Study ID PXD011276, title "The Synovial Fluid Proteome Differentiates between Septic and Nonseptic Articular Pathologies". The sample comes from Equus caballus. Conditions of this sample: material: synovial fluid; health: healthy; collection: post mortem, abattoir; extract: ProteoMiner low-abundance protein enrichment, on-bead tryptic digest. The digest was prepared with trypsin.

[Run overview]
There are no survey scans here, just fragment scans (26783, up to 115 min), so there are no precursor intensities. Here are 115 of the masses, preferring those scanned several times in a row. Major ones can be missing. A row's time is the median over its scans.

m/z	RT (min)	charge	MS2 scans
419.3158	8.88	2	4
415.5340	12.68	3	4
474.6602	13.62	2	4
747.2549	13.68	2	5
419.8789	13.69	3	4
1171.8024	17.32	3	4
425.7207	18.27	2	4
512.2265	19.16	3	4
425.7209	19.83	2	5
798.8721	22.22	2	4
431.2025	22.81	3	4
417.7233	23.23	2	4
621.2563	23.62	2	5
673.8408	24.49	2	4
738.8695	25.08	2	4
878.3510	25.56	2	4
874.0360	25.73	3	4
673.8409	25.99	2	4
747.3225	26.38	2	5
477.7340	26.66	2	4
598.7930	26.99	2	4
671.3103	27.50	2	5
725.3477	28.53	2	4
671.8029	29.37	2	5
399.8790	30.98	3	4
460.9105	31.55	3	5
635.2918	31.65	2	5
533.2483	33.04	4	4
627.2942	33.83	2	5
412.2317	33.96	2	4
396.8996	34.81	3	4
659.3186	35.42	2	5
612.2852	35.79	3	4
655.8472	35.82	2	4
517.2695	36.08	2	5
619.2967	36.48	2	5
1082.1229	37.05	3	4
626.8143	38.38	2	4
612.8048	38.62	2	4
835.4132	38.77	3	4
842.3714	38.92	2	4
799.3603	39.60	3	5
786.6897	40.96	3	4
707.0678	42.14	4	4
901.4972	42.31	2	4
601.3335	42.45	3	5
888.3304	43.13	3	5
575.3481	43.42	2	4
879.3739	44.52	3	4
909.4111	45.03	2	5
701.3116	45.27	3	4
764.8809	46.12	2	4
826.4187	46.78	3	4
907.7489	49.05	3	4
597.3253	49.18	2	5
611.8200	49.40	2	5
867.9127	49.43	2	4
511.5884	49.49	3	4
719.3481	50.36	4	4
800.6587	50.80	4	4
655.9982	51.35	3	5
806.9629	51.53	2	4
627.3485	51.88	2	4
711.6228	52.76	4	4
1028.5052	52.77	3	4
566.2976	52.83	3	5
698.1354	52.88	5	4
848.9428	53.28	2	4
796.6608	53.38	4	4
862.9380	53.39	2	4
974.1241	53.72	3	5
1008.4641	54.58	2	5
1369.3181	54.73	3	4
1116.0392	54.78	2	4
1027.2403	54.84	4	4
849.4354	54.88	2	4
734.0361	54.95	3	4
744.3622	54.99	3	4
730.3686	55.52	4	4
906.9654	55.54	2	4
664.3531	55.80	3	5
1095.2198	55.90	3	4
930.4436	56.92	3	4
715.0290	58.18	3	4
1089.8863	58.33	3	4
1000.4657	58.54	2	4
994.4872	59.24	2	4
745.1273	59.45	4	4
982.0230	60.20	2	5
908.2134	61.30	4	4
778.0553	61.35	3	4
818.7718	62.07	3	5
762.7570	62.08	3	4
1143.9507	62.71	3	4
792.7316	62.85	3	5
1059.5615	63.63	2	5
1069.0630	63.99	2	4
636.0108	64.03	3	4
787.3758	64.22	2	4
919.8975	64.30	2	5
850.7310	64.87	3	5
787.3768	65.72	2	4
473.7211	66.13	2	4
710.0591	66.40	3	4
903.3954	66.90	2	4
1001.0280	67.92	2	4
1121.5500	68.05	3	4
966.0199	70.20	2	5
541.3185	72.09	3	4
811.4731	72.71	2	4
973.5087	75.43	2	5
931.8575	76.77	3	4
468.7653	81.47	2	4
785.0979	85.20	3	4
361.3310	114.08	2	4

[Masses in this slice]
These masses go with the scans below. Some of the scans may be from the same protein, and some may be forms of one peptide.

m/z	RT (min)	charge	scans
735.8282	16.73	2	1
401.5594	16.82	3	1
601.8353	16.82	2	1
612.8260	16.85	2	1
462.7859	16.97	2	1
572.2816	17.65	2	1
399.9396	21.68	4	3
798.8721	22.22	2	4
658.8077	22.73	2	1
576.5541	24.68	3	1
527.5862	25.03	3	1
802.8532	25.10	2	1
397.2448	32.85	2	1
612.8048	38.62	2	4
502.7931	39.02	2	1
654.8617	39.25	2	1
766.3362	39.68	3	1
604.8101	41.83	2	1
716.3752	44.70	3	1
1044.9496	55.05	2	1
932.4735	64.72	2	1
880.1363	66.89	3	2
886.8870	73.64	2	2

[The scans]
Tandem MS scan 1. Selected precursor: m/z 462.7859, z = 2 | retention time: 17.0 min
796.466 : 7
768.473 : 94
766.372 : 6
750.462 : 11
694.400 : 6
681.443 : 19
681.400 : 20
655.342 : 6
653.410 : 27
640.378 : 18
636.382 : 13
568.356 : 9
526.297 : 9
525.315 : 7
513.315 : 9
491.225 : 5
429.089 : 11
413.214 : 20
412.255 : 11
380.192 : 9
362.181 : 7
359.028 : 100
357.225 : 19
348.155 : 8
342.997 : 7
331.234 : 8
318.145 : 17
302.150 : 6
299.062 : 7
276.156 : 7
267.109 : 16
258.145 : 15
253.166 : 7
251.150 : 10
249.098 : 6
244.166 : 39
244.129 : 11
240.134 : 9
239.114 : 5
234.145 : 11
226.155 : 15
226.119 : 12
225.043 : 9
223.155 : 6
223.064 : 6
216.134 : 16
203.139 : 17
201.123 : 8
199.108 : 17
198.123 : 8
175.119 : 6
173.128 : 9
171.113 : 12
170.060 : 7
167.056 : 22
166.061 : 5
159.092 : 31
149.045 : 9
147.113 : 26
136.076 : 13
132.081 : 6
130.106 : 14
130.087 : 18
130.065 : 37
Fragment ions:
147.113	y1 +K
244.166	y2 +P
412.255	y4 +PA
568.356	y5 +R
681.443	y6 +I
768.473	y7 +S
244.129	b2 +(+57.02)-VS
513.315	b4 +IR
681.400	b6 +PA
130.087	y1-NH3
226.155	y2-H2O
750.462	y7-H2O
226.119	b2-H2O
216.134	a2
653.410	a6
357.225	internal SIR
Proposed sequence: (+57.02)-VSIRPAPK - 90%
Protein: Complement C3 (C3, A0A9L0RG95)

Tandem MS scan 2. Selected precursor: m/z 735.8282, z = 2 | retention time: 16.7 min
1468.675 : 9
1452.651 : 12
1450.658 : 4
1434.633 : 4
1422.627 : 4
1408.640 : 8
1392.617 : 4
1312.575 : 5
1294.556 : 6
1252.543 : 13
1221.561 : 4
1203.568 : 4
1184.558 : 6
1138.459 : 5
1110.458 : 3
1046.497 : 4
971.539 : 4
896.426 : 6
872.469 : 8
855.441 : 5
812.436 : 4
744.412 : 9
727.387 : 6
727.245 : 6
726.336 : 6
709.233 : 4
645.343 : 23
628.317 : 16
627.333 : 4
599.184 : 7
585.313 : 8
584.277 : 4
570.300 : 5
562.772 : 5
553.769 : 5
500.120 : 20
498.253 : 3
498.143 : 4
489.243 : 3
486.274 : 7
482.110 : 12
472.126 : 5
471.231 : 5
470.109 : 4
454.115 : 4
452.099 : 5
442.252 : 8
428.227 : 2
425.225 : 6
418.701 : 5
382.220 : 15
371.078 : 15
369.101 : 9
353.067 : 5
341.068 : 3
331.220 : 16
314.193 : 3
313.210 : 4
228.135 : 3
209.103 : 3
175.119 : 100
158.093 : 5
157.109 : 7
Fragment ions:
175.119	y1 +R
331.220	y2 +R
645.343	y5 +GQE
744.412	y6 +V
872.469	y7 +Q
971.539	y8 +V
486.274	y8^2
371.078	b4
500.120	b5 +E
599.184	b6 +V
727.245	b7 +Q
157.109	y1-H2O
158.093	y1-NH3
313.210	y2-H2O
314.193	y2-NH3
442.252	y3-H2O
627.333	y5-H2O
628.317	y5-NH3
727.387	y6-NH3
855.441	y7-NH3
428.227	y7-NH3^2
1221.561	y10-H2O
353.067	b4-H2O
482.110	b5-H2O
709.233	b7-H2O
472.126	a5
228.135	internal VQ
471.231	internal GQER
Proposed sequence: SGSDEVQVGQERR, carrying an aluminium ion in place of three protons (+23.958 Da) at an undetermined site - 90%
Protein: Complement C3 (C3, A0A9L0RG95)

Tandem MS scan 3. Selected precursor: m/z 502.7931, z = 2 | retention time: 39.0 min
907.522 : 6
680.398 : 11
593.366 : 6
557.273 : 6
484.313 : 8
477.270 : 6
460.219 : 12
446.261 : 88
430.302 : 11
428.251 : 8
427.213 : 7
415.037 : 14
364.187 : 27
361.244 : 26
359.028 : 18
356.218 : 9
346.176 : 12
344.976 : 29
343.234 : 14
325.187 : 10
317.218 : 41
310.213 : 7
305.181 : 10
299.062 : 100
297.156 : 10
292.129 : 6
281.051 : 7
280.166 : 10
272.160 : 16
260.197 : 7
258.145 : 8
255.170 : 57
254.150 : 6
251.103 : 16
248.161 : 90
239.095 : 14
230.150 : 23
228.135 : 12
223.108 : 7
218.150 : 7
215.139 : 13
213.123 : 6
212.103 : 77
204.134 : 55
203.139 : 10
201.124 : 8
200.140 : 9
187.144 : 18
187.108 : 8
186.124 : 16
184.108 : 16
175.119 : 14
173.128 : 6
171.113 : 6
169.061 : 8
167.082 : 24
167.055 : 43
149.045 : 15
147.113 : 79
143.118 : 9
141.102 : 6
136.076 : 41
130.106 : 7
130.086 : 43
Fragment ions:
147.113	y1 +K
204.134	y2 +G
317.218	y3 +I
430.302	y4 +I
593.366	y5 +Y
680.398	y6 +S
907.522	y8 +NI
212.103	b2 +PN
325.187	b3 +I
130.086	y1-NH3
186.124	y2-H2O
187.108	y2-NH3
557.273	b5-H2O
184.108	a2
346.176	internal ISY-H2O
364.187	internal ISY
477.270	internal ISYI
136.076	immonium Y
Proposed sequence: PNISYIIGK - 99%
Protein: Complement C3 (C3, A0A9L0RG95)

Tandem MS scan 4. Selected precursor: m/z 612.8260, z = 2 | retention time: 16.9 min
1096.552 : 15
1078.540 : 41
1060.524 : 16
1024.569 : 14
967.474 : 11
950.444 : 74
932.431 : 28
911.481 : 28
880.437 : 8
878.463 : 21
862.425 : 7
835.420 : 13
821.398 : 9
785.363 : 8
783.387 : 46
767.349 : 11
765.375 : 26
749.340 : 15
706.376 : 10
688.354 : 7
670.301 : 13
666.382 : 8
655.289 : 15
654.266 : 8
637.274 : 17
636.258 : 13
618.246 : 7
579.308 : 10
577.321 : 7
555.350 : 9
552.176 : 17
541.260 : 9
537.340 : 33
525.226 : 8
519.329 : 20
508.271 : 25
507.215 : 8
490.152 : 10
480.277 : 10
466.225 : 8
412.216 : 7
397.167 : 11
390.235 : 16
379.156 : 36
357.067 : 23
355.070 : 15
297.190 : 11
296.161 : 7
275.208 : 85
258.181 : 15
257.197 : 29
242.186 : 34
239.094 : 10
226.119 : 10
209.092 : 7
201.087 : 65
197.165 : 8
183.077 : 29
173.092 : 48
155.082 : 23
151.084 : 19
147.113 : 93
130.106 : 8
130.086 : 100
Fragment ions:
147.113	y1 +K
275.208	y2 +K
390.235	y3 +D
670.301	y5 +E(+21.98)E
783.387	y6 +L
911.481	y7 +K
1024.569	y8 +L
201.087	b2 +EA
555.350	b5 +LKL
706.376	b6 +E(+21.98)
835.420	b7 +E
950.444	b8 +D
1078.540	b9 +K
130.086	y1-NH3
257.197	y2-H2O
258.181	y2-NH3
765.375	y6-H2O
183.077	b2-H2O
296.161	b3-H2O
537.340	b5-H2O
932.431	b8-H2O
1060.524	b9-H2O
173.092	a2
242.186	internal LK
Proposed sequence: EALKLEEDKK + a sodium ion in place of a proton (+21.982 Da) (site open) - 90%
Protein: Complement C3 (C3, A0A9L0RG95)

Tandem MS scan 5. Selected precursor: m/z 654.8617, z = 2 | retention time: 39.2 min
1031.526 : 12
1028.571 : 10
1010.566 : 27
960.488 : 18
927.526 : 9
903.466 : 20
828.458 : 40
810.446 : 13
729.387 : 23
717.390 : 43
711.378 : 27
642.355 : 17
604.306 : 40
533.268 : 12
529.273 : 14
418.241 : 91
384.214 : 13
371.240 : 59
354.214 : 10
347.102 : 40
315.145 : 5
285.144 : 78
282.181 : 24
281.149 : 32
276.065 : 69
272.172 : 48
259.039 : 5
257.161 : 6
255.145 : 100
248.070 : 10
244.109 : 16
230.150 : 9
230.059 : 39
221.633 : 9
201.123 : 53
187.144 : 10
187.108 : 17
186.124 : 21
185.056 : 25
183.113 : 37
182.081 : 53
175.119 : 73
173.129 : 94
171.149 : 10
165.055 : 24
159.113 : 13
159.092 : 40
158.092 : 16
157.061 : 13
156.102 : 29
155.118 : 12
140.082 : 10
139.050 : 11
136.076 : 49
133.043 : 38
Fragment ions:
182.081	y1 +Y
281.149	y2 +V
186.124	b2 +GK
529.273	b6
642.355	b7 +L
729.387	b8 +S
828.458	b9 +V
927.526	b10 +V
1028.571	b11 +T
711.378	b8-H2O
810.446	b9-H2O
1010.566	b11-H2O
136.076	immonium Y
Proposed sequence: GKGQGTLSVVTVY - 99%
Protein: Complement C3 (C3, A0A9L0RG95)

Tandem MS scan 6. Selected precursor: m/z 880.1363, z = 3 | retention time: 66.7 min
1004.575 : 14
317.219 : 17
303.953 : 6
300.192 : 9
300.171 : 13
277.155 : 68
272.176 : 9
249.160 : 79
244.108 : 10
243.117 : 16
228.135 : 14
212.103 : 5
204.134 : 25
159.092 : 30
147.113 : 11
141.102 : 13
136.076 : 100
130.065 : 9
Compared with scan 3, the neutral mass is about 1633.82 Da heavier. The peaks in common include scan 3's y1, y2 and y3.
Fragment ions:
147.113	y1 +K
204.134	y2 +G
317.219	y3 +I
1004.575	y9
277.155	b2 +YL
300.192	y3-NH3
249.160	a2
212.103	internal PN
228.135	internal NI
244.108	internal WG
272.176	internal IW-CO
300.171	internal IW
136.076	immonium Y
159.092	immonium W
Proposed sequence: YLIWGVSSDLWGEKPNISYIIGK - 60%; or other - 40%
Protein: Complement C3 (C3, A0A9L0RG95), if the peptide is right

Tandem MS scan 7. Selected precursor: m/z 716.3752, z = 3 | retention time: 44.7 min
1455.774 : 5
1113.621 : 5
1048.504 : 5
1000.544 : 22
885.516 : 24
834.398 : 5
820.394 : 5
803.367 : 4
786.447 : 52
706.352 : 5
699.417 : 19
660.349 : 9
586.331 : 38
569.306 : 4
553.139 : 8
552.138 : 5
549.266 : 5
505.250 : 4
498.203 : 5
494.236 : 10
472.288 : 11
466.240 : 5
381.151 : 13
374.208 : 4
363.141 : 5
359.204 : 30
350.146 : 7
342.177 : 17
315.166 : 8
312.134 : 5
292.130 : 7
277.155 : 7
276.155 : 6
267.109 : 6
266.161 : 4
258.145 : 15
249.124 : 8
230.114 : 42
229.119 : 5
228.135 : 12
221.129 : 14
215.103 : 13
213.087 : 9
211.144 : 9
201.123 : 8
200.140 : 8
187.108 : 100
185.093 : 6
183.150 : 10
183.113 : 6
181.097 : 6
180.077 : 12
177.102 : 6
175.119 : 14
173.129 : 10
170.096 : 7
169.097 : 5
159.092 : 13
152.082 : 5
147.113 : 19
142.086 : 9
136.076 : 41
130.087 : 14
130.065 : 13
Fragment ions:
175.119	y1 +R
359.204	y3 +PS
472.288	y4 +L
586.331	y5 +N
699.417	y6 +I
786.447	y7 +S
885.516	y8 +V
1000.544	y9 +D
1113.621	y10 +L
1455.774	y13 +DLN
215.103	b2 +DV
342.177	y3-NH3
228.135	y4-NH3^2
569.306	y5-NH3
187.108	a2
173.129	internal SI-CO
183.113	internal SI-H2O
183.150	internal LP-CO
185.093	internal PS
201.123	internal SI
211.144	internal LP
213.087	internal PD
229.119	internal DL
266.161	internal HK
315.166	internal SIN
350.146	internal PDH
706.352	internal PDHKDL
Proposed sequence: DVPDHKDLNLDVSINLPSR - 99%
Protein: Complement C3 (C3, A0A9L0RG95) (or a close relative)

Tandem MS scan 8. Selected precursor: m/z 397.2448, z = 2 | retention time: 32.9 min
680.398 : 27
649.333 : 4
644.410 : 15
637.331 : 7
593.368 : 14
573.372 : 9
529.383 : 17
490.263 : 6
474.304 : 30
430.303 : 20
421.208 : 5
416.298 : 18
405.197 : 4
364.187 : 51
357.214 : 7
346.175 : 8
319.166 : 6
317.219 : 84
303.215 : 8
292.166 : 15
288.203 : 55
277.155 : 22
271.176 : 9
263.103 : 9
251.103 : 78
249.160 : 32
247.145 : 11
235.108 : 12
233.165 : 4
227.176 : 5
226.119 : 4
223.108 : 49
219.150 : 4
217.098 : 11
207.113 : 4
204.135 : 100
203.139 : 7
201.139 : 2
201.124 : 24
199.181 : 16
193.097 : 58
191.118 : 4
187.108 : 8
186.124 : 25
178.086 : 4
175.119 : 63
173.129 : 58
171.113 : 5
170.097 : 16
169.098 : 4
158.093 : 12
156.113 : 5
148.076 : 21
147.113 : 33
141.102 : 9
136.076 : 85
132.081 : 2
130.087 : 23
Against scan 3, the neutral mass is about 211.10 Da lighter. Recurring here: scan 3's y1, y2, y3, y4, y5 and y6.
Fragment ions:
147.113	y1 +K
204.135	y2 +G
317.219	y3 +I
430.303	y4 +I
593.368	y5 +Y
680.398	y6 +S
201.124	b2 +IS
364.187	b3 +Y
130.087	y1-NH3
186.124	y2-H2O
187.108	y2-NH3
346.175	b3-H2O
173.129	a2
171.113	internal IG
199.181	internal II-CO
223.108	internal SY-CO
227.176	internal II
249.160	internal YI-CO
251.103	internal SY
277.155	internal YI
136.076	immonium Y
Proposed sequence: ISYIIGK - 99%
Protein: Complement C3 (C3, A0A9L0RG95)

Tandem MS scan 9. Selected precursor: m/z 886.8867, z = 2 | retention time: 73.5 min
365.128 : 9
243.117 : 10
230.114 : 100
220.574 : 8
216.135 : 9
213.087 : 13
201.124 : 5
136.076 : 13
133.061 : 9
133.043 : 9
Fragment ions:
133.061	y1 +N
230.114	y2 +P
213.087	y2-NH3
201.124	a2
365.128	internal FGC(+57.02)
133.043	immonium C(cam)
Proposed sequence: DLGSFSENMVVFGC(+57.02)PN - 60%; or other - 40%
Protein: Complement C3 (C3, A0A9L0RG95), if the peptide is right

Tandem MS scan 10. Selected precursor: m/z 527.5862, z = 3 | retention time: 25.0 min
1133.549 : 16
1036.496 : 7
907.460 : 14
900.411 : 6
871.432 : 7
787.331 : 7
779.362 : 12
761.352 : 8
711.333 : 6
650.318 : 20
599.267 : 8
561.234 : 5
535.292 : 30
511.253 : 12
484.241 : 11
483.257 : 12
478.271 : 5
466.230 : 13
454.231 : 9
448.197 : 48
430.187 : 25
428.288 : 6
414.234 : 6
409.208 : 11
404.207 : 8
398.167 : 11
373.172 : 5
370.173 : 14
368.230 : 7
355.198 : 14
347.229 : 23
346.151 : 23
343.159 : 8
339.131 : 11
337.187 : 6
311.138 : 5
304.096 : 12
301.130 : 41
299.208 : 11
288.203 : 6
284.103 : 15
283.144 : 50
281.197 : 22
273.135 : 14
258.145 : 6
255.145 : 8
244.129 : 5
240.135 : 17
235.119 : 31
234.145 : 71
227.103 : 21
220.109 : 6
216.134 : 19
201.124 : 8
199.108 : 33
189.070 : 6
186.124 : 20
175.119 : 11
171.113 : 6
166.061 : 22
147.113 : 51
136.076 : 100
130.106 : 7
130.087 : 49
Fragment ions:
147.113	y1 +K
234.145	y2 +S
347.229	y3 +L
478.271	y4 +M
535.292	y5 +G
650.318	y6 +D
779.362	y7 +E
907.460	y8 +K
454.231	y8^2
1036.496	y9 +E
1133.549	y10 +P
311.138	b2 +FY
448.197	b3 +H
130.087	y1-NH3
216.134	y2-H2O
761.352	y7-H2O
430.187	b3-H2O
283.144	a2
189.070	internal GM
199.108	internal PE-CO
201.124	internal LS
227.103	internal PE
235.119	internal HP
240.135	internal EK-H2O
258.145	internal EK
273.135	internal YH-CO
301.130	internal YH
304.096	internal DGM
337.187	internal PEK-H2O
355.198	internal PEK
373.172	internal KED
484.241	internal PEKE
599.267	internal PEKED
136.076	immonium Y
Proposed sequence: FYHPEKEDGMLSK - 99%
Protein: Complement C3 (C3, A0A9L0RG95)

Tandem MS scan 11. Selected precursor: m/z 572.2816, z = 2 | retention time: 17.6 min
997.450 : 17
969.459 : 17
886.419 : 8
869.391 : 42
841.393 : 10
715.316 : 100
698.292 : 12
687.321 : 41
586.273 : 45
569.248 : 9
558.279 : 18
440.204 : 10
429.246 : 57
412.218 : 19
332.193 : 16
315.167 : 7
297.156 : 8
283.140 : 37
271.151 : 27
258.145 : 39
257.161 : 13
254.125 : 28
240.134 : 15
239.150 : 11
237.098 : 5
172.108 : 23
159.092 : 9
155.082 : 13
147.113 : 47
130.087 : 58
Fragment ions:
147.113	y1 +K
332.193	y3 +GQ
429.246	y4 +P
271.151	b2 +NR
586.273	b4 +WE
715.316	b5 +E
869.391	b7 +PG
997.450	b8 +Q
130.087	y1-NH3
257.161	y2-H2O
258.145	y2-NH3
315.167	y3-NH3
412.218	y4-NH3
254.125	b2-NH3
440.204	b3-NH3
569.248	b4-NH3
698.292	b5-NH3
558.279	a4
687.321	a5
841.393	a7
969.459	a8
155.082	internal PG
283.140	internal PGQ
159.092	immonium W
Proposed sequence: NRWEEPGQK - 99%
Protein: Complement C3 (C3, A0A9L0RG95)

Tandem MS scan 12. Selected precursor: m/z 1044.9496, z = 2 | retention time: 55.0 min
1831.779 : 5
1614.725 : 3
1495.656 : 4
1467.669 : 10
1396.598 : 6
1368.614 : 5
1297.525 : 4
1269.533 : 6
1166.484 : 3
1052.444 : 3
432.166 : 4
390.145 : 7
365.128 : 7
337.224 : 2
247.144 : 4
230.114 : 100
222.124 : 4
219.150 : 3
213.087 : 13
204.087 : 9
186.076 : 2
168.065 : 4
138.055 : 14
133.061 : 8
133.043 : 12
Fragment ions:
133.061	y1 +N
230.114	y2 +P
390.145	y3 +C(+57.02)
432.166	b3 +C(+57.02)RD
1052.444	b9
1166.484	b10 +N
1297.525	b11 +M
1396.598	b12 +V
1495.656	b13 +V
213.087	y2-NH3
133.043	a1
1269.533	a11
1467.669	a13
219.150	internal VF-CO
247.144	internal VF
365.128	internal FGC(+57.02)
Proposed sequence: C(+57.02)RDLGSFSENMVVFGC(+57.02)PN - 99%
Protein: Complement C3 (C3, A0A9L0RG95)

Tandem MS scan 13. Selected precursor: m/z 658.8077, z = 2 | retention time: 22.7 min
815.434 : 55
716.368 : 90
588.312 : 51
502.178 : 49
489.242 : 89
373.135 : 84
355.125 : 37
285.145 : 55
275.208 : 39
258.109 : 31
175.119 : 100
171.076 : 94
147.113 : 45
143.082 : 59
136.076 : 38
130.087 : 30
Fragment ions:
175.119	y1 +R
489.242	y4 +GQE
588.312	y5 +V
716.368	y6 +Q
815.434	y7 +V
171.076	b2 +(+26.02)-SG
258.109	b3 +S
373.135	b4 +D
502.178	b5 +E
355.125	b4-H2O
143.082	a2
Proposed sequence: (+26.02)-SGSDEVQVGQER - 90%
Protein: Complement C3 (C3, A0A9L0RG95)

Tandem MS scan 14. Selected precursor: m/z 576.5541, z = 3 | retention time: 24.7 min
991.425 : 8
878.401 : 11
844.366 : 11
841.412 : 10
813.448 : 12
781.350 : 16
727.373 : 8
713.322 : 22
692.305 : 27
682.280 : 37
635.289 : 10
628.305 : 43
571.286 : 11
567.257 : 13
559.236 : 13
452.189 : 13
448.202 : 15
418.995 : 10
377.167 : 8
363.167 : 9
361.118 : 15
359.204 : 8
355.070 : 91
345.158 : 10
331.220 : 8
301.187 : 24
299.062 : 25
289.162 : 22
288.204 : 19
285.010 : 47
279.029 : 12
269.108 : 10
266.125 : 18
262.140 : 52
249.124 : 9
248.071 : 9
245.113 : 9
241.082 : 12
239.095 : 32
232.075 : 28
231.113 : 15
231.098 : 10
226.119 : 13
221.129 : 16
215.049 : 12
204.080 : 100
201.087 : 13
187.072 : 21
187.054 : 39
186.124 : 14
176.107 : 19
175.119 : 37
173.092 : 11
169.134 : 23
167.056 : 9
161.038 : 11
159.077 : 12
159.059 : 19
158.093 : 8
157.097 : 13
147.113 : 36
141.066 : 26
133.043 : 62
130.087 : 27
Fragment ions:
147.113	y1 +K
262.140	y2 +D
377.167	y3 +D
448.202	y4 +A
713.322	y6 +HQ
844.366	y7 +M
991.425	y8 +F
232.075	b2 +C(+57.02)A
361.118	b3 +E
130.087	y1-NH3
245.113	y2-NH3
559.236	y5-NH3
133.043	a1
204.080	a2
452.189	internal HQAD
Proposed sequence: C(+57.02)AEESC(+57.02)FMHQADDK - 99%
Protein: Complement C3 (C3, A0A9L0RG95)

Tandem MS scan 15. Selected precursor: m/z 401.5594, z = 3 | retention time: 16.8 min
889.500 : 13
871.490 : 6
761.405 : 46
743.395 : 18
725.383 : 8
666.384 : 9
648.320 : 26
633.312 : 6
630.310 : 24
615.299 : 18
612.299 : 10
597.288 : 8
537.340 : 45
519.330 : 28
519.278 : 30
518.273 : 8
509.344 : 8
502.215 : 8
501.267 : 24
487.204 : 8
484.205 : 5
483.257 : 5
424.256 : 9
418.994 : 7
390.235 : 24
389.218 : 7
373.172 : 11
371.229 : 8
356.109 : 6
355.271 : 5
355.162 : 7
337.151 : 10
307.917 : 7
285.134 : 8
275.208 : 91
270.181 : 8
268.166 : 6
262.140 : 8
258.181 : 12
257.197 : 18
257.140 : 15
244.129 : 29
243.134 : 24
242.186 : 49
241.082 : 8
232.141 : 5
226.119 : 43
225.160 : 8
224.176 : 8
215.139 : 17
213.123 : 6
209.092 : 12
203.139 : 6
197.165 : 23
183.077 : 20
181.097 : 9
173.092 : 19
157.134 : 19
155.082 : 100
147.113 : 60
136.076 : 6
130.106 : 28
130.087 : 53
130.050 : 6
Relative to scan 4, the neutral mass is about 21.98 Da lighter. The peaks in common include that scan's y1, y2 and y3. Shifted by that mass: that scan's y5 to 648.320, y6 to 761.405, y7 to 889.500.
Fragment ions:
147.113	y1 +K
275.208	y2 +K
390.235	y3 +D
519.278	y4 +E
648.320	y5 +E
761.405	y6 +L
889.500	y7 +K
130.087	y1-NH3
257.197	y2-H2O
258.181	y2-NH3
501.267	y4-H2O
630.310	y5-H2O
743.395	y6-H2O
871.490	y7-H2O
183.077	b2-H2O
424.256	b4-H2O
213.123	b4-NH3^2
537.340	b5-H2O
666.384	b6-H2O
173.092	a2
215.139	internal LE-CO
242.186	internal LK
243.134	internal LE
244.129	internal DK
355.162	internal EDK-H2O
355.271	internal LKL
371.229	internal KLE
373.172	internal EDK
487.204	internal LEED
502.215	internal EEDK
Proposed sequence: EALKLEEDKK - 99%
Protein: Complement C3 (C3, A0A9L0RG95)

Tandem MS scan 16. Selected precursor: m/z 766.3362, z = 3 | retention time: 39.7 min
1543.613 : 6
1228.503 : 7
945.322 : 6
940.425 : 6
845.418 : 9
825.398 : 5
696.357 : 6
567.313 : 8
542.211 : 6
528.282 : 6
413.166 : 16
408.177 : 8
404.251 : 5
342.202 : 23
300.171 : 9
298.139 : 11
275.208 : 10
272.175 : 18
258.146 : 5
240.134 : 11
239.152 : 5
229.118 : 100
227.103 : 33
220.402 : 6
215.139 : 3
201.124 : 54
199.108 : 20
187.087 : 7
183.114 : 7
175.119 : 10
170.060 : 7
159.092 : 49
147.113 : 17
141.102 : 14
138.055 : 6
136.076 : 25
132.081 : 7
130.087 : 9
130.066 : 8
Fragment ions:
147.113	y1 +K
275.208	y2 +K
404.251	y3 +E
567.313	y4 +Y
696.357	y5 +E
1543.613	y12
229.118	b2 +VE
342.202	b3 +L
528.282	b4 +W
130.087	y1-NH3
201.124	a2
199.108	internal PE-CO
227.103	internal PE
240.134	internal EK-H2O
258.146	internal EK
272.175	internal LW-CO
298.139	internal PEA
300.171	internal LW
413.166	internal PEAD
542.211	internal PEADE
136.076	immonium Y
159.092	immonium W
Proposed sequence: VELWPEADEC(+57.02)QDEEYEKK - 99%
Protein: Complement C3 (C3, A0A9L0RG95)

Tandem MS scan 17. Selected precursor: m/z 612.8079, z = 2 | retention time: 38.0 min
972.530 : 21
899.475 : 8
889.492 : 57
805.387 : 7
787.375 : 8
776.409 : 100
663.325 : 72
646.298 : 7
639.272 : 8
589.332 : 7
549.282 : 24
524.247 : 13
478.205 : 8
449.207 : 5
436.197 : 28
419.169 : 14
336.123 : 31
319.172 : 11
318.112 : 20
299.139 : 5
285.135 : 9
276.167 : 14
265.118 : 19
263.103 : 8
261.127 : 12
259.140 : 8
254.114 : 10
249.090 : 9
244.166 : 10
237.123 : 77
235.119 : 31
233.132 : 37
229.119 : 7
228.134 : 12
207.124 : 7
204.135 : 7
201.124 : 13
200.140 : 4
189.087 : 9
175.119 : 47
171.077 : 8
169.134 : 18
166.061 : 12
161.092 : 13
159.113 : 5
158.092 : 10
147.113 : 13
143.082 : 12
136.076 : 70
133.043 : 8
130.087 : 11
Fragment ions:
175.119	y1 +R
276.167	y2 +T
436.197	y3 +C(+57.02)
549.282	y4 +L
663.325	y5 +N
776.409	y6 +L
889.492	y7 +I
189.087	b2 +ST
336.123	b3 +M(+15.99)
449.207	b4 +I
158.092	y1-NH3
259.140	y2-NH3
419.169	y3-NH3
646.298	y5-NH3
972.530	y8-CH4SO
171.077	b2-H2O
318.112	b3-H2O
161.092	a2
200.140	internal LN-CO
228.134	internal LN
233.132	internal M(+15.99)I-CO
249.090	internal TM(+15.99)
261.127	internal M(+15.99)I
133.043	immonium C(cam)
Proposed sequence: STM(+15.99)ILNLC(+57.02)TR - 99%
Protein: Complement C3 (C3, A0A9L0RG95)

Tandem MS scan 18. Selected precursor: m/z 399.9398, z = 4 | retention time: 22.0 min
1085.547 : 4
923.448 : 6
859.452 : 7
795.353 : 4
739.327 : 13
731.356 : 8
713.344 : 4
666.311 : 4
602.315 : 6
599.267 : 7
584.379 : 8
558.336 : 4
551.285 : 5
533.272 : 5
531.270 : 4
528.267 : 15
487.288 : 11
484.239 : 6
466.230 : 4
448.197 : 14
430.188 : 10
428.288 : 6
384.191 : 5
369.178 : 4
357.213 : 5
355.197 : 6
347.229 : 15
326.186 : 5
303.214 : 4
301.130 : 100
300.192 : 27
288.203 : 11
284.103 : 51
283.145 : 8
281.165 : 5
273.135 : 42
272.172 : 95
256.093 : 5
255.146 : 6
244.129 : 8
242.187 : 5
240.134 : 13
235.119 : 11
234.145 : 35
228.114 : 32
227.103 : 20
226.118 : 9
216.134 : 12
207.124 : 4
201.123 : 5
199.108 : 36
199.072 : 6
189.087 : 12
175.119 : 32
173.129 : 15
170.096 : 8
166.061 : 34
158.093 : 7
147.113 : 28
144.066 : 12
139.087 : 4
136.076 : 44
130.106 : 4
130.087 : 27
Against scan 10, this peptide measures about 15.99 Da heavier. Recurring here: that scan's b3, y1, y2 and y3. Shifted by that mass: that scan's y5 to 551.285, y6 to 666.311, y7 to 795.353, y8 to 923.448.
Fragment ions:
147.113	y1 +K
234.145	y2 +S
347.229	y3 +L
551.285	y5 +GM(+15.99)
666.311	y6 +D
795.353	y7 +E
923.448	y8 +K
448.197	b3 +FYH
130.087	y1-NH3
216.134	y2-H2O
487.288	y5-CH4SO
533.272	y5-H2O
602.315	y6-CH4SO
731.356	y7-CH4SO
859.452	y8-CH4SO
1085.547	y10-CH4SO
430.188	b3-H2O
283.145	a2
355.197	internal PEK
484.239	internal PEKE
599.267	internal PEKED
136.076	immonium Y
Proposed sequence: FYHPEKEDGM(+15.99)LSK - 99%
Protein: Complement C3 (C3, A0A9L0RG95)

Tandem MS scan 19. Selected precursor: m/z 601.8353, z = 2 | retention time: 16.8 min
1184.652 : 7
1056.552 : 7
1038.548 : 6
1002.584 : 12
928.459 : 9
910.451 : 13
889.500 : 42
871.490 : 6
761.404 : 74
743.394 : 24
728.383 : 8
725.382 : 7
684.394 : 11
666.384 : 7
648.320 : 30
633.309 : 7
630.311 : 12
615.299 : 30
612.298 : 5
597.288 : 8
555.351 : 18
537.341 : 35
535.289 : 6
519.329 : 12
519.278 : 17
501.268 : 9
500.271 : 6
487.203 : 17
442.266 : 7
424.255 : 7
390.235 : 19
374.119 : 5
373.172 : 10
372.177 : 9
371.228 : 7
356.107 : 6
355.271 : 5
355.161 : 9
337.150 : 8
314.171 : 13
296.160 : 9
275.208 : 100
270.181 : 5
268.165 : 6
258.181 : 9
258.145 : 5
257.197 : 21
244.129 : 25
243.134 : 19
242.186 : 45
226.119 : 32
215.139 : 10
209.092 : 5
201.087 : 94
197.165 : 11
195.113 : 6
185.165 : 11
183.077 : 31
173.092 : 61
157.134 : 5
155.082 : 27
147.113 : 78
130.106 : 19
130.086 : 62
The same neutral mass as scan 15, at another charge and at about the same time. Shared peaks include that scan's y1, y2, y3, y4, y5, y6 and y7.
Fragment ions:
147.113	y1 +K
275.208	y2 +K
390.235	y3 +D
519.278	y4 +E
648.320	y5 +E
761.404	y6 +L
889.500	y7 +K
1002.584	y8 +L
201.087	b2 +EA
314.171	b3 +L
442.266	b4 +K
555.351	b5 +L
684.394	b6 +E
928.459	b8 +ED
1056.552	b9 +K
130.086	y1-NH3
257.197	y2-H2O
258.181	y2-NH3
501.268	y4-H2O
630.311	y5-H2O
743.394	y6-H2O
871.490	y7-H2O
183.077	b2-H2O
296.160	b3-H2O
424.255	b4-H2O
537.341	b5-H2O
666.384	b6-H2O
910.451	b8-H2O
1038.548	b9-H2O
173.092	a2
215.139	internal LE-CO
242.186	internal LK
243.134	internal LE
244.129	internal DK
355.161	internal EDK-H2O
355.271	internal LKL
356.107	internal EED-H2O
371.228	internal KLE
372.177	internal LEE
373.172	internal EDK
374.119	internal EED
487.203	internal LEED
500.271	internal KLEE
Proposed sequence: EALKLEEDKK - 99%
Protein: Complement C3 (C3, A0A9L0RG95)

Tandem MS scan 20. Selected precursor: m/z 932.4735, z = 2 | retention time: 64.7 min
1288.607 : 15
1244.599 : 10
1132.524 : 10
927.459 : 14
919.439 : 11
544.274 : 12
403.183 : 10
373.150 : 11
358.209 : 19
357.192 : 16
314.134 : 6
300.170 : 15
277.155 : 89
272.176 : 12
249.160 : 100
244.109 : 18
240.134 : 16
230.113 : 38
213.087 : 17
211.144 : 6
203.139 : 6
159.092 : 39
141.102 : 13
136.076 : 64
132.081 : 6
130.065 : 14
Fragment ions:
230.113	y2 +PN
358.209	y3 +K
544.274	y5 +GE
1132.524	y10
1288.607	y12 +GV
277.155	b2 +YL
213.087	y2-NH3
249.160	a2
244.109	internal WG
272.176	internal IW-CO
300.170	internal IW
357.192	internal IWG
373.150	internal WGE
403.183	internal SSDL
136.076	immonium Y
159.092	immonium W
Proposed sequence: YLIWGVSSDLWGEKPN - 85%; or other - 15%
Protein: Complement C3 (C3, A0A9L0RG95)

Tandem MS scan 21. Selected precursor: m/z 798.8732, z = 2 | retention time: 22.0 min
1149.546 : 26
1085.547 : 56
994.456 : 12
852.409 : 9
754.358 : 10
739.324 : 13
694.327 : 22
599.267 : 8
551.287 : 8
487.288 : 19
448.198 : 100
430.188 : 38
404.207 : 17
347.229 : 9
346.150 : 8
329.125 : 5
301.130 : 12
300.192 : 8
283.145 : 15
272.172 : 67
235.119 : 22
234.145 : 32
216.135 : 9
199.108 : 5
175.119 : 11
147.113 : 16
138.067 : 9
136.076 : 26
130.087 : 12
Same neutral mass as scan 18, in a different charge state and at about the same time. Recurring here: scan 18's b3, y1, y2, y3 and y5.
Fragment ions:
147.113	y1 +K
234.145	y2 +S
347.229	y3 +L
551.287	y5 +GM(+15.99)
1149.546	y10
448.198	b3 +FYH
130.087	y1-NH3
216.135	y2-H2O
487.288	y5-CH4SO
1085.547	y10-CH4SO
430.188	b3-H2O
283.145	a2
235.119	internal HP
301.130	internal YH
599.267	internal PEKED
136.076	immonium Y
Proposed sequence: FYHPEKEDGM(+15.99)LSK - 90%
Protein: Complement C3 (C3, A0A9L0RG95)

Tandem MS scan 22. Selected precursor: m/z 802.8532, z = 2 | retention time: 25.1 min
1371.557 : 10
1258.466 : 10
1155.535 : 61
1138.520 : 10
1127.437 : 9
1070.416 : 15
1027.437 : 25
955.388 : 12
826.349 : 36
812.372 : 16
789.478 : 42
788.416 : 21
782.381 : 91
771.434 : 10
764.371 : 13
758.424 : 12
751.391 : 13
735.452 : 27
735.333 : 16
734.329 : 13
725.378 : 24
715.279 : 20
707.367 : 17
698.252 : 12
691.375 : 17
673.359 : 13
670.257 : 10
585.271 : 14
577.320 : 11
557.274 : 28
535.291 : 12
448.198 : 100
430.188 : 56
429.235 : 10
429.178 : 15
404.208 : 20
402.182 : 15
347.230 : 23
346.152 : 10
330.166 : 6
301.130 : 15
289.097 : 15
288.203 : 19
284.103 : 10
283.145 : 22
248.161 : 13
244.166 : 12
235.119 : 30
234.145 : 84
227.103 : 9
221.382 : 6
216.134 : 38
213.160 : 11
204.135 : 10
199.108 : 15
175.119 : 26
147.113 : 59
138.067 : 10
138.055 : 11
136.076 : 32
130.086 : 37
Compared with scan 10, this peptide measures about 23.96 Da heavier. Shared peaks include scan 10's b3, y1, y2, y3 and y5.
Fragment ions:
147.113	y1 +K
234.145	y2 +S
347.230	y3 +L
535.291	y5 +GM
448.198	b3 +FYH
698.252	b5 +PE(+23.96)
826.349	b6 +K
955.388	b7 +E
1070.416	b8 +D
1127.437	b9 +G
1371.557	b11 +ML
130.086	y1-NH3
216.134	y2-H2O
430.188	b3-H2O
283.145	a2
670.257	a5
235.119	internal HP
301.130	internal YH
136.076	immonium Y
Proposed sequence: FYHPEKEDGMLSK plus an aluminium ion in place of three protons (+23.958 Da), site not determined - 90%
Protein: Complement C3 (C3, A0A9L0RG95)

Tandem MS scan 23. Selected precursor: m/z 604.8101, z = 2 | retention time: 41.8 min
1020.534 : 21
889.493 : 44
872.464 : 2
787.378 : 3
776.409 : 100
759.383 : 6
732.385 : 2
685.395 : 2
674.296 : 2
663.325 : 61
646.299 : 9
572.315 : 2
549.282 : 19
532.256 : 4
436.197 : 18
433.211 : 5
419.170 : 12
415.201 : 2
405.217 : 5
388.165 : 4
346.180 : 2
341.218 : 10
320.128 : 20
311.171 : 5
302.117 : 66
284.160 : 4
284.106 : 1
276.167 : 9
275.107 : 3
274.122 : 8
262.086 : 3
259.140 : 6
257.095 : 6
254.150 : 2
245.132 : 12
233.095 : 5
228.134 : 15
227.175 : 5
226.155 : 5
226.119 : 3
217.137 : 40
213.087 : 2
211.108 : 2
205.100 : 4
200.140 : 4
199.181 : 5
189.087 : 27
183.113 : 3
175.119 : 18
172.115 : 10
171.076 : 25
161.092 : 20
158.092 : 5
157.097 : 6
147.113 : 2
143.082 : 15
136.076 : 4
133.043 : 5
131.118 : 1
Against scan 17, the neutral mass is about 16.00 Da lighter. The peaks in common include that scan's b2, y1, y2, y3, y4, y5, y6 and y7. Moved by the same mass: scan 17's b3 to 320.128, b4 to 433.211.
Fragment ions:
175.119	y1 +R
276.167	y2 +T
436.197	y3 +C(+57.02)
549.282	y4 +L
663.325	y5 +N
776.409	y6 +L
889.493	y7 +I
1020.534	y8 +M
189.087	b2 +ST
320.128	b3 +M
433.211	b4 +I
158.092	y1-NH3
259.140	y2-NH3
419.170	y3-NH3
532.256	y4-NH3
646.299	y5-NH3
759.383	y6-NH3
872.464	y7-NH3
171.076	b2-H2O
302.117	b3-H2O
415.201	b4-H2O
161.092	a2
405.217	a4
199.181	internal IL-CO
200.140	internal LN-CO
205.100	internal TM-CO
217.137	internal MI-CO
227.175	internal IL
228.134	internal LN
233.095	internal TM
245.132	internal MI
262.086	internal C(+57.02)T
274.122	internal LC(+57.02)
341.218	internal ILN
346.180	internal TMI
388.165	internal NLC(+57.02)
133.043	immonium C(cam)
Proposed sequence: STMILNLC(+57.02)TR - 99%
Protein: Complement C3 (C3, A0A9L0RG95)

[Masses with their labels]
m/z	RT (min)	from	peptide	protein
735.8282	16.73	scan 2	SGSDEVQVGQERR plus an aluminium ion in place of three protons (+23.958 Da), site not determined	Complement C3 (A0A9L0RG95)
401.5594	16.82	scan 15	EALKLEEDKK	Complement C3 (A0A9L0RG95)
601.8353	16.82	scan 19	EALKLEEDKK	Complement C3 (A0A9L0RG95)
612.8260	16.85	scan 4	EALKLEEDKK + a sodium ion in place of a proton (+21.982 Da) (site open)	Complement C3 (A0A9L0RG95)
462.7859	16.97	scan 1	(+57.02)-VSIRPAPK	Complement C3 (A0A9L0RG95)
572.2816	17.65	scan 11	NRWEEPGQK	Complement C3 (A0A9L0RG95)
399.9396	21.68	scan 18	FYHPEKEDGM(+15.99)LSK	Complement C3 (A0A9L0RG95)
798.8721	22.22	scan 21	FYHPEKEDGM(+15.99)LSK	Complement C3 (A0A9L0RG95)
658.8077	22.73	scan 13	(+26.02)-SGSDEVQVGQER	Complement C3 (A0A9L0RG95)
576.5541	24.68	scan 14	C(+57.02)AEESC(+57.02)FMHQADDK	Complement C3 (A0A9L0RG95)
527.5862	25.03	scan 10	FYHPEKEDGMLSK	Complement C3 (A0A9L0RG95)
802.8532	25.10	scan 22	FYHPEKEDGMLSK with an aluminium ion in place of three protons (+23.958 Da) (unlocalised)	Complement C3 (A0A9L0RG95)
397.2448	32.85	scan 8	ISYIIGK	Complement C3 (A0A9L0RG95)
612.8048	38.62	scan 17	STM(+15.99)ILNLC(+57.02)TR	Complement C3 (A0A9L0RG95)
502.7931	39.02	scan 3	PNISYIIGK	Complement C3 (A0A9L0RG95)
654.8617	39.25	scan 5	GKGQGTLSVVTVY	Complement C3 (A0A9L0RG95)
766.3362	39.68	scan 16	VELWPEADEC(+57.02)QDEEYEKK	Complement C3 (A0A9L0RG95)
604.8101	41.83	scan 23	STMILNLC(+57.02)TR	Complement C3 (A0A9L0RG95)
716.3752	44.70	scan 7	DVPDHKDLNLDVSINLPSR	Complement C3 (A0A9L0RG95) (or a close relative)
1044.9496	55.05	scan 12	C(+57.02)RDLGSFSENMVVFGC(+57.02)PN	Complement C3 (A0A9L0RG95)
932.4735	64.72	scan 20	YLIWGVSSDLWGEKPN	Complement C3 (A0A9L0RG95)
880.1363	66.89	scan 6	YLIWGVSSDLWGEKPNISYIIGK (uncertain)	Complement C3 (A0A9L0RG95), if the peptide is right
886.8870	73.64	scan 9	DLGSFSENMVVFGC(+57.02)PN (uncertain)	Complement C3 (A0A9L0RG95), if the peptide is right

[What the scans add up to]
- Scans 1, 2, 3, 4, 5, 7, 8, 10, 11, 12, 13, 14, 15, 16, 17, 18, 19, 20, 21, 22 and 23: 15 peptides of Complement C3 (C3, A0A9L0RG95). These scans cover residues 1291-1299, 1358-1376, 1409-1421, 1438-1445, 1455-1464, 1565-1577, 1586-1599, 1644-1656, 1665-1697 and 1701-1736 of its 1736 residues. 1 of the peptides could also come from a close relative. Scans 6 and 9 may belong here too.